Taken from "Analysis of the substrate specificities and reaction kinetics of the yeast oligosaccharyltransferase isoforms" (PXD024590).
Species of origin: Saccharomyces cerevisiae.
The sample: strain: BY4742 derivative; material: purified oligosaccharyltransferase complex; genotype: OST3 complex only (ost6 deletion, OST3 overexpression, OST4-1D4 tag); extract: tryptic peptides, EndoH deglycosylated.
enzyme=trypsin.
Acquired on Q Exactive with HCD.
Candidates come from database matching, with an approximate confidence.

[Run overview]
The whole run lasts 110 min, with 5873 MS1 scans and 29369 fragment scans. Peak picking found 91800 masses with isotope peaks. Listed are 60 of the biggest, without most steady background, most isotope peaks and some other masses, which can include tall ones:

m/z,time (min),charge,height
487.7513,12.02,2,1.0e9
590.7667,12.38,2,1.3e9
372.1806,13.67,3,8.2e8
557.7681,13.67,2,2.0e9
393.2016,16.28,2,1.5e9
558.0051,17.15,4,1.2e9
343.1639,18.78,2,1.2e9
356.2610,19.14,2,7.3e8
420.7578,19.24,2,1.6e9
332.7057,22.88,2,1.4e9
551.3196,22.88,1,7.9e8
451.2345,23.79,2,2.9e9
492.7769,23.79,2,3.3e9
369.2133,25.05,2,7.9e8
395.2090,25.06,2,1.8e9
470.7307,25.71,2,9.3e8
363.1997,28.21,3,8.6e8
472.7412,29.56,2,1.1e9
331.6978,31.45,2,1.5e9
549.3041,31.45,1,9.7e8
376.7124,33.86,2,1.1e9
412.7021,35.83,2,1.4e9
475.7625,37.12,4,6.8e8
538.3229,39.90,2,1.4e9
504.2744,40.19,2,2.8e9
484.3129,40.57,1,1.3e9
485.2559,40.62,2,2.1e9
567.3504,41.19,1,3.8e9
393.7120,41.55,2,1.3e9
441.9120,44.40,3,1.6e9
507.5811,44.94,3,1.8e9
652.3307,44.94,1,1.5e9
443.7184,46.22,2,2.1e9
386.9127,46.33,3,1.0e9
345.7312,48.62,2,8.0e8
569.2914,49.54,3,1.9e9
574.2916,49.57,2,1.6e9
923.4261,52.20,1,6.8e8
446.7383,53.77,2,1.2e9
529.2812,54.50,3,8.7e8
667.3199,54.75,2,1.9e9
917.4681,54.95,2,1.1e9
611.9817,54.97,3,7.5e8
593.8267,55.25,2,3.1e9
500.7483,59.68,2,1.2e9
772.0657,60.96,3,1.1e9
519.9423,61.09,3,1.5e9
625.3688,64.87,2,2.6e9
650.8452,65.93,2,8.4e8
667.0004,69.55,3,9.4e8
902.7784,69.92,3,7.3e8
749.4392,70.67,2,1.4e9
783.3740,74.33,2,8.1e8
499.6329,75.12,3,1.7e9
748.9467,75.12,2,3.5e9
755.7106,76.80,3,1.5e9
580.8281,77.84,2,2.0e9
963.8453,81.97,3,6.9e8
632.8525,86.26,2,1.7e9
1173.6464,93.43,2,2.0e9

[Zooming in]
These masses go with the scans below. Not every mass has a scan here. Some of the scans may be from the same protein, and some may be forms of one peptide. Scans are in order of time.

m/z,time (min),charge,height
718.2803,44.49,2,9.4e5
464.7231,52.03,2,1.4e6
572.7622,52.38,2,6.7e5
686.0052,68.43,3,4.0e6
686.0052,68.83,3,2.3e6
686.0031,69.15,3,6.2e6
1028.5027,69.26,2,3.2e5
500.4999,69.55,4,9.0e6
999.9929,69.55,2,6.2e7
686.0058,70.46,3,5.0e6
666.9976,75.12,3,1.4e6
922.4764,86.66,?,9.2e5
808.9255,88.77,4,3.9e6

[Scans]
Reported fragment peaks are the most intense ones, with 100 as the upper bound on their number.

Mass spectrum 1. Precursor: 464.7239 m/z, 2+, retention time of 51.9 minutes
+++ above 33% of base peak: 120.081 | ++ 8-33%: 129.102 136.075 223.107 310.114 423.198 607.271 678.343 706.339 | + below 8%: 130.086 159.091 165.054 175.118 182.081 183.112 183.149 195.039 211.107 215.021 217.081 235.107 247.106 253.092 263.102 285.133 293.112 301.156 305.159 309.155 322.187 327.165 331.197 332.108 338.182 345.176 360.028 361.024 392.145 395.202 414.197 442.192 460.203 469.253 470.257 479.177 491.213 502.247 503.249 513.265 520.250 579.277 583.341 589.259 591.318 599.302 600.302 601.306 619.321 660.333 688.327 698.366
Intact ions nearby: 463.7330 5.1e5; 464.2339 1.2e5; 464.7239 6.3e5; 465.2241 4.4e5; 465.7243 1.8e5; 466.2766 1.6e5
Explained peaks: 223.107 y(2) | 345.176 b(3) | 460.203 b(4) | 607.271 b(5) | 706.339 b(6) | 327.165 b(3)-H2O | 442.192 b(4)-H2O | 589.259 b(5)-H2O | 688.327 b(6)-H2O | 579.277 a(5) | 678.343 a(6) | 217.081 internal-SE | 235.107 internal-DF-CO | 263.102 internal-DF | 332.108 internal-SED | 392.145 internal-EDF | 479.177 internal-SEDF | 491.213 internal-EDFV | 120.081 immonium F
What it could be:
1. KSEDFVFG, probability 0.95
Protein: Dolichyl-diphosphooligosaccharide--protein glycosyltransferase subunit WBP1 (WBP1, P33767)

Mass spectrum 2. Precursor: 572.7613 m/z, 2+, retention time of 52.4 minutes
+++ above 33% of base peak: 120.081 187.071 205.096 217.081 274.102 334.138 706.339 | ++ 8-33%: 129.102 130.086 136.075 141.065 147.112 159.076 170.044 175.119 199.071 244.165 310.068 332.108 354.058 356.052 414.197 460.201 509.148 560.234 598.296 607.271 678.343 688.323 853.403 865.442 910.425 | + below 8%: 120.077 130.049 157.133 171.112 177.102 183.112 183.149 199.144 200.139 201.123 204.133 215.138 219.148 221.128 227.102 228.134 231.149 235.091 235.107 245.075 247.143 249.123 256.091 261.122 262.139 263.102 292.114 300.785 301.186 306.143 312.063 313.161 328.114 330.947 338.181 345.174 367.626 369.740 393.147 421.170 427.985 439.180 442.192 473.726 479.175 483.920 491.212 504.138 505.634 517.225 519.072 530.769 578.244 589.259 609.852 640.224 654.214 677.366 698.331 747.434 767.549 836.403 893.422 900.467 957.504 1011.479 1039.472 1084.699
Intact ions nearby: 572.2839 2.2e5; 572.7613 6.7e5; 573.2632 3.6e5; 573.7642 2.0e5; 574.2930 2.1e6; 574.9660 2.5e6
Against scan 1, the neutral mass is about 216.07 Da heavier. Recurring here: that scan's b(3), b(4), b(5) and b(6). Moved by the same mass: that scan's y(2) to 439.180 (y(4) here).
Explained peaks: 235.091 y(2) | 292.114 y(3) | 439.180 y(4) | 345.174 b(3) | 460.201 b(4) | 607.271 b(5) | 706.339 b(6) | 853.403 b(7) | 910.425 b(8) | 1039.472 b(9) | 217.081 y(2)-H2O | 274.102 y(3)-H2O | 421.170 y(4)-H2O | 442.192 b(4)-H2O | 589.259 b(5)-H2O | 688.323 b(6)-H2O | 678.343 a(6) | 1011.479 a(9) | 332.108 internal-SED | 334.138 internal-FGE | 479.175 internal-SEDF | 491.212 internal-EDFV | 120.081 immonium F
What it could be:
1. KSEDFVFGES, probability 0.99
Protein: Dolichyl-diphosphooligosaccharide--protein glycosyltransferase subunit WBP1 (WBP1, P33767)

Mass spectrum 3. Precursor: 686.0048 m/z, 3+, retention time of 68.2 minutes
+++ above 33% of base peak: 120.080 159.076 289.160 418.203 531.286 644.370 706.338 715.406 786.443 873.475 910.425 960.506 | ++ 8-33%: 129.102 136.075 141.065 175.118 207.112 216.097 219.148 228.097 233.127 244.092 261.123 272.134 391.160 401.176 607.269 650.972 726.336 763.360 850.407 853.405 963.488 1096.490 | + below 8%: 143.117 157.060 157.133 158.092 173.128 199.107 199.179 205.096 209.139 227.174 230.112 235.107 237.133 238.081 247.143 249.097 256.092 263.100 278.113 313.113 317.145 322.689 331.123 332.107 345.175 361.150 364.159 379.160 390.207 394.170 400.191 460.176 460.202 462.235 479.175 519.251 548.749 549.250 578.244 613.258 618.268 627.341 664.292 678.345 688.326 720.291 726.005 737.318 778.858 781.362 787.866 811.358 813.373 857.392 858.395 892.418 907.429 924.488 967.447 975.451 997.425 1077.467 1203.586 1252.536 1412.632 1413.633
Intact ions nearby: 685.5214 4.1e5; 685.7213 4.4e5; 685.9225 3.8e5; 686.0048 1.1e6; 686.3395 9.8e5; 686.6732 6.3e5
Compared with scan 2, the neutral mass is about 911.48 Da heavier. Shared peaks include scan 2's b(3), b(4), b(5), b(6), b(7) and b(8). Moved by the same mass: scan 2's y(3) to 1203.586 (y(11) here).
Explained peaks: 175.118 y(1) | 289.160 y(2) | 418.203 y(3) | 531.286 y(4) | 644.370 y(5) | 322.689 y(5) 2+ | 715.406 y(6) | 786.443 y(7) | 873.475 y(8) | 960.506 y(9) | 1203.586 y(11) | 345.175 b(3) | 460.202 b(4) | 607.269 b(5) | 706.338 b(6) | 853.405 b(7) | 910.425 b(8) | 1096.490 b(9) | 548.749 b(9) 2+ | 1412.632 b(13) | 763.360 b(14) 2+ | 158.092 y(1)-NH3 | 272.134 y(2)-NH3 | 400.191 y(3)-H2O | 401.176 y(3)-NH3 | 627.341 y(5)-NH3 | 199.107 b(2)-NH3 | 688.326 b(6)-H2O | 892.418 b(8)-H2O | 1252.536 b(11)-H2O | 678.345 a(6) | 141.065 internal-SA-H2O | 159.076 internal-SA | 199.179 internal-LL-CO | 205.096 internal-FG | 216.097 internal-GE(+57.02)-CO | 219.148 internal-FV-CO | 227.174 internal-LL | 230.112 internal-SAA | 235.107 internal-DF-CO | 244.092 internal-GE(+57.02) | 247.143 internal-FV | 263.100 internal-DF | 313.113 internal-GE(+57.02)S-H2O | 317.145 internal-SSAA | 331.123 internal-GE(+57.02)S | 332.107 internal-SED | 391.160 internal-FGE(+57.02) | 479.175 internal-SEDF | 120.080 immonium F | 1413.633 b(13) iso1
What it could be:
1. KSEDFVFGE(+57.02)SSAALLENR, probability 0.75
2. another sequence or form, probability 0.25
Protein: Dolichyl-diphosphooligosaccharide--protein glycosyltransferase subunit WBP1 (WBP1, P33767), if the peptide is right

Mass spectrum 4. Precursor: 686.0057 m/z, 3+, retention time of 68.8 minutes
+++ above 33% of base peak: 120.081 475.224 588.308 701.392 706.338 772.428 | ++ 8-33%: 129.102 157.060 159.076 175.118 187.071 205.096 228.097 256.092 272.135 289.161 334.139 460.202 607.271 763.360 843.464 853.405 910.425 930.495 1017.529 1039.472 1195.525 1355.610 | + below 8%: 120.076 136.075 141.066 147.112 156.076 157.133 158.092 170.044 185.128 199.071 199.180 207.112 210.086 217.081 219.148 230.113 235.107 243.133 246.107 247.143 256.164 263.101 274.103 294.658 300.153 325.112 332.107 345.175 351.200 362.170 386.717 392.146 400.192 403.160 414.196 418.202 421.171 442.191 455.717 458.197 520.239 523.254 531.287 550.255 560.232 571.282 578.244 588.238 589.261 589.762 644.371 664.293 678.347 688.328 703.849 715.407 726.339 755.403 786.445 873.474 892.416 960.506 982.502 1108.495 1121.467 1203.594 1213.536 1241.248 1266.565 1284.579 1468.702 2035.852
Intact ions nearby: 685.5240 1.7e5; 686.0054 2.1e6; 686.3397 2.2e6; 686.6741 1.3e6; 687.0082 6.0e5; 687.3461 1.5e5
Compared with scan 2, this peptide measures about 911.49 Da heavier. Recurring here: scan 2's b(3), b(4), b(5), b(6), b(7), b(8) and b(9). Shifted by that mass: that scan's y(3) to 1203.594 (y(11) here).
Explained peaks: 175.118 y(1) | 289.161 y(2) | 475.224 y(3) | 588.308 y(4) | 294.658 y(4) 2+ | 701.392 y(5) | 351.200 y(5) 2+ | 772.428 y(6) | 386.717 y(6) 2+ | 843.464 y(7) | 930.495 y(8) | 1017.529 y(9) | 1203.594 y(11) | 345.175 b(3) | 460.202 b(4) | 607.271 b(5) | 706.338 b(6) | 853.405 b(7) | 910.425 b(8) | 455.717 b(8) 2+ | 1039.472 b(9) | 520.239 b(9) 2+ | 1213.536 b(11) | 1284.579 b(12) | 1355.610 b(13) | 1468.702 b(14) | 158.092 y(1)-NH3 | 272.135 y(2)-NH3 | 458.197 y(3)-NH3 | 571.282 y(4)-NH3 | 755.403 y(6)-NH3 | 442.191 b(4)-H2O | 589.261 b(5)-H2O | 688.328 b(6)-H2O | 418.202 b(7)-H2O 2+ | 892.416 b(8)-H2O | 1108.495 b(10)-H2O | 1195.525 b(11)-H2O | 1266.565 b(12)-H2O | 726.339 b(14)-NH3 2+ | 678.347 a(6) | 141.066 internal-SA-H2O | 157.133 internal-AL-CO | 159.076 internal-SA | 185.128 internal-AL | 187.071 internal-GE | 199.071 internal-SE-H2O | 205.096 internal-FG | 217.081 internal-SE | 219.148 internal-FV-CO | 228.097 internal-SSA-H2O | 230.113 internal-SAA | 235.107 internal-DF-CO | 246.107 internal-SSA | 247.143 internal-FV | 256.092 internal-GES-H2O | 256.164 internal-AAL | 263.101 internal-DF | 274.103 internal-GES | 300.153 internal-LE(+57.02) | 332.107 internal-SED | 334.139 internal-FGE | 362.170 internal-DFV | 392.146 internal-EDF | 414.196 internal-LE(+57.02)N | 421.171 internal-FGES | 120.081 immonium F
What it could be:
1. KSEDFVFGESSAALLE(+57.02)NR, probability 0.90
Protein: Dolichyl-diphosphooligosaccharide--protein glycosyltransferase subunit WBP1 (WBP1, P33767)

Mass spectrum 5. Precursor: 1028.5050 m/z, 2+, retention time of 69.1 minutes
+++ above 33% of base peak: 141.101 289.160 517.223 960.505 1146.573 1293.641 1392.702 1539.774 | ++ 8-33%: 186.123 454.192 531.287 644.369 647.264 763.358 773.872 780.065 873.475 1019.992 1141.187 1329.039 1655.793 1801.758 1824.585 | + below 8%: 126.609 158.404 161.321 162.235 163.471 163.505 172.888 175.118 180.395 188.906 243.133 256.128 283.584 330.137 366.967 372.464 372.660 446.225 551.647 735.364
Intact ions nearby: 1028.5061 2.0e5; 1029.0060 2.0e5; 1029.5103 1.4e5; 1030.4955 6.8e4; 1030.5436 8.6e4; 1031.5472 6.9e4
Explained peaks: 175.118 y(1) | 289.160 y(2) | 531.287 y(4) | 644.369 y(5) | 873.475 y(8) | 960.505 y(9) | 1146.573 y(11) | 1293.641 y(12) | 1392.702 y(13) | 1539.774 y(14) | 186.123 b(1) | 517.223 b(4) | 763.358 b(6) | 256.128 b(2)-NH3 | 647.264 b(5)-NH3 | 735.364 a(6) | 1019.992 p-NH3 2+ | 243.133 internal-LE
What it could be:
1. (+57.02)-KSEDFVFGESSAALLENR, probability 0.55
2. K(+57.02)SEDFVFGESSAALLENR, probability 0.35
Same sequence; the site is what is uncertain.
Protein: Dolichyl-diphosphooligosaccharide--protein glycosyltransferase subunit WBP1 (WBP1, P33767)

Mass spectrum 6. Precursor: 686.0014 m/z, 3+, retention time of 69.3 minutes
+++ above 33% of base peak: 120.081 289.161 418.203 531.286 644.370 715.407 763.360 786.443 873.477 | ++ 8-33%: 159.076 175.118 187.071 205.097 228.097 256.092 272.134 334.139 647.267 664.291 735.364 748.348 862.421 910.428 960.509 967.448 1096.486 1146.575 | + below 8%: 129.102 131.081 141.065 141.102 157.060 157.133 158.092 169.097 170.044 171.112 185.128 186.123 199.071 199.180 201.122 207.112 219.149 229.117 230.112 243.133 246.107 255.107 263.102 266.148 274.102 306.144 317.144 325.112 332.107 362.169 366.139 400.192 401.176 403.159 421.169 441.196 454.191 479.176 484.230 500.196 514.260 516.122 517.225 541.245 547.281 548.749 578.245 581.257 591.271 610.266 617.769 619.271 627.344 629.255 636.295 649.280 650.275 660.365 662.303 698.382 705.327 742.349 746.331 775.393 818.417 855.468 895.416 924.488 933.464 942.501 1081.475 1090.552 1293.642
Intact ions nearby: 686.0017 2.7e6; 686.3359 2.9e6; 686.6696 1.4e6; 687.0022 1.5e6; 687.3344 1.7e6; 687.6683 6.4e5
Explained peaks: 175.118 y(1) | 289.161 y(2) | 418.203 y(3) | 531.286 y(4) | 266.148 y(4) 2+ | 644.370 y(5) | 715.407 y(6) | 786.443 y(7) | 873.477 y(8) | 960.509 y(9) | 1146.575 y(11) | 1293.642 y(12) | 186.123 b(1) | 517.225 b(4) | 664.291 b(5) | 763.360 b(6) | 910.428 b(7) | 967.448 b(8) | 484.230 b(8) 2+ | 1096.486 b(9) | 548.749 b(9) 2+ | 158.092 y(1)-NH3 | 272.134 y(2)-NH3 | 400.192 y(3)-H2O | 401.176 y(3)-NH3 | 514.260 y(4)-NH3 | 627.344 y(5)-NH3 | 698.382 y(6)-NH3 | 855.468 y(8)-H2O | 942.501 y(9)-H2O | 500.196 b(4)-NH3 | 647.267 b(5)-NH3 | 746.331 b(6)-NH3 | 636.295 a(5) | 735.364 a(6) | 131.081 internal-SA-CO | 141.065 internal-SA-H2O | 157.133 internal-AL-CO | 159.076 internal-SA | 185.128 internal-AL | 187.071 internal-GE | 205.097 internal-FG | 228.097 internal-SSA-H2O | 230.112 internal-SAA | 243.133 internal-LE | 246.107 internal-SSA | 256.092 internal-GES-H2O | 263.102 internal-DF | 274.102 internal-GES | 317.144 internal-SSAA | 332.107 internal-SED | 334.139 internal-FGE | 362.169 internal-DFV | 421.169 internal-FGES | 479.176 internal-SEDF | 120.081 immonium F
What it could be:
1. (+57.02)-KSEDFVFGESSAALLENR, probability 0.60
2. K(+57.02)SEDFVFGESSAALLENR, probability 0.25
Same sequence; the site is what is uncertain.
Protein: Dolichyl-diphosphooligosaccharide--protein glycosyltransferase subunit WBP1 (WBP1, P33767)

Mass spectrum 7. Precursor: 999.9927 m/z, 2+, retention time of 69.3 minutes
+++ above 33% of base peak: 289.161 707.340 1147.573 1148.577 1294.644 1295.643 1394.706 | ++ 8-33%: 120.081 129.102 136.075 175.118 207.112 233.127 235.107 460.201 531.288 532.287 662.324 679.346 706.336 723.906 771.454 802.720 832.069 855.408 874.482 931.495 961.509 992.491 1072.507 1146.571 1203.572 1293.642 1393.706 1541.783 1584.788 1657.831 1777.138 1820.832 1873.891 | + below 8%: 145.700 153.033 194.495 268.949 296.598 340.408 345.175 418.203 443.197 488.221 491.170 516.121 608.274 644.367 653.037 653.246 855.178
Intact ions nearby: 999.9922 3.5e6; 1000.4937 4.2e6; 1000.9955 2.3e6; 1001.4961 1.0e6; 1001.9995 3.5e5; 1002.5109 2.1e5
Relative to scan 4, the neutral mass is about 57.02 Da lighter. Shared peaks include that scan's b(3), b(4), b(6), y(1) and y(2). Shifted by that mass: scan 4's y(3) to 418.203, y(4) to 531.288, y(5) to 644.367, y(11) to 1146.571.
Explained peaks: 175.118 y(1) | 289.161 y(2) | 418.203 y(3) | 531.288 y(4) | 644.367 y(5) | 1146.571 y(11) | 1293.642 y(12) | 345.175 b(3) | 460.201 b(4) | 706.336 b(6) | 120.081 immonium F
What it could be:
1. KSEDFVFGESSAALLENR, probability 0.99
Protein: Dolichyl-diphosphooligosaccharide--protein glycosyltransferase subunit WBP1 (WBP1, P33767)

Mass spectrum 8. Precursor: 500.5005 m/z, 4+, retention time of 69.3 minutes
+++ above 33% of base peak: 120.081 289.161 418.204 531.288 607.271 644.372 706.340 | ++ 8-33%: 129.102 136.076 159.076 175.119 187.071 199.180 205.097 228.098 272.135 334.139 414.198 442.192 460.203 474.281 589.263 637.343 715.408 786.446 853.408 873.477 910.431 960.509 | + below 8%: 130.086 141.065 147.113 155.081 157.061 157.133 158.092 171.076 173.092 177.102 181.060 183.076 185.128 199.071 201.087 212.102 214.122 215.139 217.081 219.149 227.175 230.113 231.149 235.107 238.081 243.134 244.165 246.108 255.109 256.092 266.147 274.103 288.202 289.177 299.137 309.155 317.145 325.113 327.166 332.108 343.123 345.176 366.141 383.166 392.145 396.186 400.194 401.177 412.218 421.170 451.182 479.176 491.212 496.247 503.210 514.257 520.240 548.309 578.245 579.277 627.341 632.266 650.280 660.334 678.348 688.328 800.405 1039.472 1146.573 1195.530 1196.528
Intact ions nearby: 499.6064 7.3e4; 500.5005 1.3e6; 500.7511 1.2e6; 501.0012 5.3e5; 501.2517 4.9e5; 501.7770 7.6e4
The same neutral mass as scan 7, in a different charge state and at about the same time. Shared peaks include scan 7's b(4), b(6), y(1), y(2), y(3), y(4), y(5) and y(11).
Explained peaks: 175.119 y(1) | 289.161 y(2) | 418.204 y(3) | 531.288 y(4) | 266.147 y(4) 2+ | 644.372 y(5) | 715.408 y(6) | 786.446 y(7) | 873.477 y(8) | 960.509 y(9) | 1146.573 y(11) | 345.176 b(3) | 173.092 b(3) 2+ | 460.203 b(4) | 607.271 b(5) | 706.340 b(6) | 853.408 b(7) | 910.431 b(8) | 1039.472 b(9) | 520.240 b(9) 2+ | 158.092 y(1)-NH3 | 272.135 y(2)-NH3 | 400.194 y(3)-H2O | 401.177 y(3)-NH3 | 514.257 y(4)-NH3 | 627.341 y(5)-NH3 | 327.166 b(3)-H2O | 442.192 b(4)-H2O | 589.263 b(5)-H2O | 688.328 b(6)-H2O | 1195.530 b(11)-H2O | 579.277 a(5) | 678.348 a(6) | 496.247 p-NH3 4+ | 141.065 internal-SA-H2O | 157.133 internal-AL-CO | 159.076 internal-SA | 177.102 internal-FG-CO | 185.128 internal-AL | 187.071 internal-GE | 199.071 internal-SE-H2O | 199.180 internal-LL-CO | 205.097 internal-FG | 212.102 internal-SAA-H2O | 215.139 internal-LE-CO | 217.081 internal-SE | 227.175 internal-LL | 228.098 internal-SSA-H2O | 230.113 internal-SAA | 243.134 internal-LE | 246.108 internal-SSA | 256.092 internal-GES-H2O | 274.103 internal-GES | 317.145 internal-SSAA | 332.108 internal-SED | 334.139 internal-FGE | 392.145 internal-EDF | 421.170 internal-FGES | 479.176 internal-SEDF | 491.212 internal-EDFV | 120.081 immonium F | 1196.528 b(11)-H2O iso1
What it could be:
1. KSEDFVFGESSAALLENR, probability 0.99
Protein: Dolichyl-diphosphooligosaccharide--protein glycosyltransferase subunit WBP1 (WBP1, P33767)

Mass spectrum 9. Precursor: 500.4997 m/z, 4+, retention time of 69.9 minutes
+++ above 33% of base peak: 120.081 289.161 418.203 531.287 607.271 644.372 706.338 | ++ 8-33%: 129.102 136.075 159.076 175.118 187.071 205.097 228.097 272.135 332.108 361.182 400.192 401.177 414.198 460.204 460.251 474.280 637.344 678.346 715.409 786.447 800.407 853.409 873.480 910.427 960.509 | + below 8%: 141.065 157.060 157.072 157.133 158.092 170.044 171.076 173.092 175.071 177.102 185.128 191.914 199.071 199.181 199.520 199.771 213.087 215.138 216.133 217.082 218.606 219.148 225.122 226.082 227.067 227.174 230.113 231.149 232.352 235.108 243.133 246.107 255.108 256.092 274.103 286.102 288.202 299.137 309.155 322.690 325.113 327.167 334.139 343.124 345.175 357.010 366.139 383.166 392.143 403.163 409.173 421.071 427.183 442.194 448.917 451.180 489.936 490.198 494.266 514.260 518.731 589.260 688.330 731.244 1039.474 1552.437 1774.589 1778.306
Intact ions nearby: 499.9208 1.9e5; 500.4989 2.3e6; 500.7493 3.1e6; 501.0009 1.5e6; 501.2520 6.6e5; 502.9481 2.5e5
Same neutral mass as scan 7, in a different charge state. The peaks in common include that scan's b(3), b(4), b(6), y(1), y(2), y(3), y(4) and y(5).
Explained peaks: 175.118 y(1) | 289.161 y(2) | 418.203 y(3) | 531.287 y(4) | 644.372 y(5) | 322.690 y(5) 2+ | 715.409 y(6) | 786.447 y(7) | 873.480 y(8) | 960.509 y(9) | 216.133 b(2) | 345.175 b(3) | 173.092 b(3) 2+ | 460.204 b(4) | 607.271 b(5) | 706.338 b(6) | 853.409 b(7) | 910.427 b(8) | 1039.474 b(9) | 158.092 y(1)-NH3 | 272.135 y(2)-NH3 | 400.192 y(3)-H2O | 401.177 y(3)-NH3 | 514.260 y(4)-NH3 | 327.167 b(3)-H2O | 442.194 b(4)-H2O | 589.260 b(5)-H2O | 688.330 b(6)-H2O | 678.346 a(6) | 141.065 internal-SA-H2O | 157.060 internal-SS-H2O | 157.133 internal-AL-CO | 159.076 internal-SA | 175.071 internal-SS | 177.102 internal-FG-CO | 185.128 internal-AL | 187.071 internal-GE | 199.071 internal-SE-H2O | 199.181 internal-LL-CO | 205.097 internal-FG | 215.138 internal-LE-CO | 217.082 internal-SE | 225.122 internal-LE-H2O | 227.174 internal-LL | 228.097 internal-SSA-H2O | 230.113 internal-SAA | 243.133 internal-LE | 246.107 internal-SSA | 256.092 internal-GES-H2O | 274.103 internal-GES | 332.108 internal-SED | 334.139 internal-FGE | 392.143 internal-EDF | 120.081 immonium F
What it could be:
1. KSEDFVFGESSAALLENR, probability 0.99
Protein: Dolichyl-diphosphooligosaccharide--protein glycosyltransferase subunit WBP1 (WBP1, P33767)

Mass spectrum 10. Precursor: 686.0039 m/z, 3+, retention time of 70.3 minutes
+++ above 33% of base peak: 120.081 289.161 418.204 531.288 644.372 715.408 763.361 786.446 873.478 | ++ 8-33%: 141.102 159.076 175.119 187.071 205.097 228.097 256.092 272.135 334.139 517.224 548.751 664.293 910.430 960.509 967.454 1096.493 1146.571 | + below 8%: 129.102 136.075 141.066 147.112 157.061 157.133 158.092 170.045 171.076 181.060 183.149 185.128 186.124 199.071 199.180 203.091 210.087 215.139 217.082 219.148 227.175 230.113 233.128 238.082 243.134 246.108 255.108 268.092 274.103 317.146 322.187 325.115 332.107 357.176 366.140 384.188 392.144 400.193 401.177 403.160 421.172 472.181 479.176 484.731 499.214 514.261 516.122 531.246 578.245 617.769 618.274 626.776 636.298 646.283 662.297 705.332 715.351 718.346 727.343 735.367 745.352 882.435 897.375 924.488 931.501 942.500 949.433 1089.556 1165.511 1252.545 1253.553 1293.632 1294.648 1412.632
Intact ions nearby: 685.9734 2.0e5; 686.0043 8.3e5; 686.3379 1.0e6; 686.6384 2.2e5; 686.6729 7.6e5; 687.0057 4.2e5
Explained peaks: 175.119 y(1) | 289.161 y(2) | 418.204 y(3) | 531.288 y(4) | 644.372 y(5) | 715.408 y(6) | 786.446 y(7) | 873.478 y(8) | 960.509 y(9) | 1089.556 y(10) | 1146.571 y(11) | 1293.632 y(12) | 186.124 b(1) | 517.224 b(4) | 664.293 b(5) | 763.361 b(6) | 910.430 b(7) | 967.454 b(8) | 1096.493 b(9) | 548.751 b(9) 2+ | 1412.632 b(13) | 158.092 y(1)-NH3 | 272.135 y(2)-NH3 | 400.193 y(3)-H2O | 401.177 y(3)-NH3 | 514.261 y(4)-NH3 | 942.500 y(9)-H2O | 384.188 b(3)-H2O | 499.214 b(4)-H2O | 646.283 b(5)-H2O | 745.352 b(6)-H2O | 949.433 b(8)-H2O | 1165.511 b(10)-H2O | 1252.545 b(11)-H2O | 626.776 b(11)-H2O 2+ | 662.297 b(12)-H2O 2+ | 636.298 a(5) | 735.367 a(6) | 882.435 a(7) | 141.066 internal-SA-H2O | 157.133 internal-AL-CO | 159.076 internal-SA | 185.128 internal-AL | 187.071 internal-GE | 199.071 internal-SE-H2O | 199.180 internal-LL-CO | 205.097 internal-FG | 215.139 internal-LE-CO | 217.082 internal-SE | 227.175 internal-LL | 228.097 internal-SSA-H2O | 230.113 internal-SAA | 243.134 internal-LE | 246.108 internal-SSA | 256.092 internal-GES-H2O | 274.103 internal-GES | 317.146 internal-SSAA | 332.107 internal-SED | 334.139 internal-FGE | 357.176 internal-LEN | 392.144 internal-EDF | 421.172 internal-FGES | 479.176 internal-SEDF | 120.081 immonium F | 1253.553 b(11)-H2O iso1
What it could be:
1. (+57.02)-KSEDFVFGESSAALLENR, probability 0.50
2. K(+57.02)SEDFVFGESSAALLENR, probability 0.30
3. KSE(+57.02)DFVFGESSAALLENR, probability 0.05
Same sequence; the site is what is uncertain.
Protein: Dolichyl-diphosphooligosaccharide--protein glycosyltransferase subunit WBP1 (WBP1, P33767)

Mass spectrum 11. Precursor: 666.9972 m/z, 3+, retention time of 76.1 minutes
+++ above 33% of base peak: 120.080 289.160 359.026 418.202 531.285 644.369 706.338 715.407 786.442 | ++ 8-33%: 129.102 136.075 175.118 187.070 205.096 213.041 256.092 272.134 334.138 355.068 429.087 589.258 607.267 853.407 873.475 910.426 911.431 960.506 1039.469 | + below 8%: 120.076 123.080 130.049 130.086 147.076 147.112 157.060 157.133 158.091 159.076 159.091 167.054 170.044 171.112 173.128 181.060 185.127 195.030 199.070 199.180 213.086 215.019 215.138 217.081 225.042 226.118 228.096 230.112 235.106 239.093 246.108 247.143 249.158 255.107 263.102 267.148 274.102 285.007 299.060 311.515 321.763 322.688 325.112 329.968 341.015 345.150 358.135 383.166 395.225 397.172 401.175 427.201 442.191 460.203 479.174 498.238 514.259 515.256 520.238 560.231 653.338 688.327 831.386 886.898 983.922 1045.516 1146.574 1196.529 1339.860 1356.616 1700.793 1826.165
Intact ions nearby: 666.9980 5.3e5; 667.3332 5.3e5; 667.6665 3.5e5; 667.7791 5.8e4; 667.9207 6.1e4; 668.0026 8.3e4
Same neutral mass as scan 9, in a different charge state, but 6 min later. Shared peaks include that scan's y(3), y(4), y(5), y(5) 2+, y(6), y(7), y(8) and y(9).
Explained peaks: 175.118 y(1) | 289.160 y(2) | 418.202 y(3) | 531.285 y(4) | 644.369 y(5) | 322.688 y(5) 2+ | 715.407 y(6) | 786.442 y(7) | 873.475 y(8) | 960.506 y(9) | 1146.574 y(11) | 460.203 b(4) | 607.267 b(5) | 706.338 b(6) | 853.407 b(7) | 427.201 b(7) 2+ | 910.426 b(8) | 1039.469 b(9) | 520.238 b(9) 2+ | 158.091 y(1)-NH3 | 272.134 y(2)-NH3 | 401.175 y(3)-NH3 | 514.259 y(4)-NH3 | 442.191 b(4)-H2O | 589.258 b(5)-H2O | 688.327 b(6)-H2O | 157.133 internal-AL-CO | 159.076 internal-SA | 185.127 internal-AL | 187.070 internal-GE | 199.070 internal-SE-H2O | 205.096 internal-FG | 217.081 internal-SE | 228.096 internal-SSA-H2O | 230.112 internal-SAA | 235.106 internal-DF-CO | 246.108 internal-SSA | 247.143 internal-FV | 256.092 internal-GES-H2O | 263.102 internal-DF | 274.102 internal-GES | 334.138 internal-FGE | 479.174 internal-SEDF | 120.080 immonium F
What it could be:
1. KSEDFVFGESSAALLENR, probability 0.99
Protein: Dolichyl-diphosphooligosaccharide--protein glycosyltransferase subunit WBP1 (WBP1, P33767)

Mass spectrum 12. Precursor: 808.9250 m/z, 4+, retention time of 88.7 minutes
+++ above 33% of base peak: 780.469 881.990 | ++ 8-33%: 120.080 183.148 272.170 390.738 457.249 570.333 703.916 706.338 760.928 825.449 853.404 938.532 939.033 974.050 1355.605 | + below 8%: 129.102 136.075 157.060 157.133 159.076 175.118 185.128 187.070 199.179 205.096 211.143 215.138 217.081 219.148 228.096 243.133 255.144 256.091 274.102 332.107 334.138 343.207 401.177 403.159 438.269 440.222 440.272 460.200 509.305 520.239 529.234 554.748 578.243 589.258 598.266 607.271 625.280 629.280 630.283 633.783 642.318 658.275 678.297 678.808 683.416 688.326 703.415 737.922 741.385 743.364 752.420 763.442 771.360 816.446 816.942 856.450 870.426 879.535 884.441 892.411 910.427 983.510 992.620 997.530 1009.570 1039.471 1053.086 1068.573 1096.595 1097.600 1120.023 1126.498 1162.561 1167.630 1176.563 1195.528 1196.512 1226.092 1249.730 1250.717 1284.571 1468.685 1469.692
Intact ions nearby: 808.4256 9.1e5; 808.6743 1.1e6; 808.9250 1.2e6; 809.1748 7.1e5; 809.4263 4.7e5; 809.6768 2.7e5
Explained peaks: 175.118 y(1) | 272.170 y(2) | 343.207 y(3) | 457.249 y(4) | 570.333 y(5) | 683.416 y(6) | 780.469 y(7) | 390.738 y(7) 2+ | 879.535 y(8) | 440.272 y(8) 2+ | 992.620 y(9) | 1249.730 y(11) | 703.415 y(12) 2+ | 760.928 y(13) 2+ | 825.449 y(14) 2+ | 881.990 y(15) 2+ | 938.532 y(16) 2+ | 974.050 y(17) 2+ | 1009.570 y(18) 2+ | 1053.086 y(19) 2+ | 1096.595 y(20) 2+ | 460.200 b(4) | 607.271 b(5) | 706.338 b(6) | 853.404 b(7) | 910.427 b(8) | 1039.471 b(9) | 520.239 b(9) 2+ | 1126.498 b(10) | 1284.571 b(12) | 1355.605 b(13) | 1468.685 b(14) | 1120.023 b(20) 2+ | 1176.563 b(21) 2+ | 1226.092 b(22) 2+ | 255.144 y(2)-NH3 | 440.222 y(4)-NH3 | 763.442 y(7)-NH3 | 752.420 y(13)-NH3 2+ | 816.446 y(14)-H2O 2+ | 816.942 y(14)-NH3 2+ | 589.258 b(5)-H2O | 688.326 b(6)-H2O | 892.411 b(8)-H2O | 554.748 b(10)-H2O 2+ | 1195.528 b(11)-H2O | 1196.512 b(11)-NH3 | 598.266 b(11)-H2O 2+ | 633.783 b(12)-H2O 2+ | 157.133 internal-AL-CO | 159.076 internal-SA | 183.148 internal-PI-CO | 185.128 internal-AL | 187.070 internal-GE | 205.096 internal-FG | 211.143 internal-PI | 215.138 internal-LE-CO | 217.081 internal-SE | 243.133 internal-LE | 256.091 internal-GES-H2O | 274.102 internal-GES | 332.107 internal-SED | 334.138 internal-FGE | 401.177 internal-EN(+0.98)R | 438.269 internal-QIVP | 509.305 internal-PILNA | 529.234 internal-N(+0.98)REQ | 120.080 immonium F | 703.916 y(12) 2+ iso1 | 939.033 y(16) 2+ iso1 | 1469.692 b(14) iso1
What it could be:
1. KSEDFVFGESSAALLEN(+0.98)REQIVPILNAPR as its M+2 isotope, probability 0.85
2. another sequence or form, probability 0.15
Protein: Dolichyl-diphosphooligosaccharide--protein glycosyltransferase subunit WBP1 (WBP1, P33767)

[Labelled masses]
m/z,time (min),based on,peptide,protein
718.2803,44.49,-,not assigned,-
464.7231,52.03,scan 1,KSEDFVFG,WBP1
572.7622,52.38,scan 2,KSEDFVFGES,WBP1
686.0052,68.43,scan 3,KSEDFVFGE(+57.02)SSAALLENR (uncertain),"WBP1, if the peptide is right"
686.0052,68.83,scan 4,KSEDFVFGESSAALLE(+57.02)NR,WBP1
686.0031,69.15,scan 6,(+57.02)-KSEDFVFGESSAALLENR (site uncertain),WBP1
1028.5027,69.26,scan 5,(+57.02)-KSEDFVFGESSAALLENR (site uncertain),WBP1
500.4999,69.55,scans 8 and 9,KSEDFVFGESSAALLENR,WBP1
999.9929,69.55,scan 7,KSEDFVFGESSAALLENR,WBP1
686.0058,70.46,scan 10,(+57.02)-KSEDFVFGESSAALLENR (site uncertain),WBP1
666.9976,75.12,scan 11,KSEDFVFGESSAALLENR,WBP1
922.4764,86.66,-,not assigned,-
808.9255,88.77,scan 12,KSEDFVFGESSAALLEN(+0.98)REQIVPILNAPR as its M+2 isotope,WBP1

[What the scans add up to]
- Scans 1, 2, 4, 5, 6, 7, 8, 9, 10, 11 and 12: 4 peptides of Dolichyl-diphosphooligosaccharide--protein glycosyltransferase subunit WBP1 (WBP1, P33767). These scans cover residues 168-196 of its 430 residues. Scan 3 may belong here too.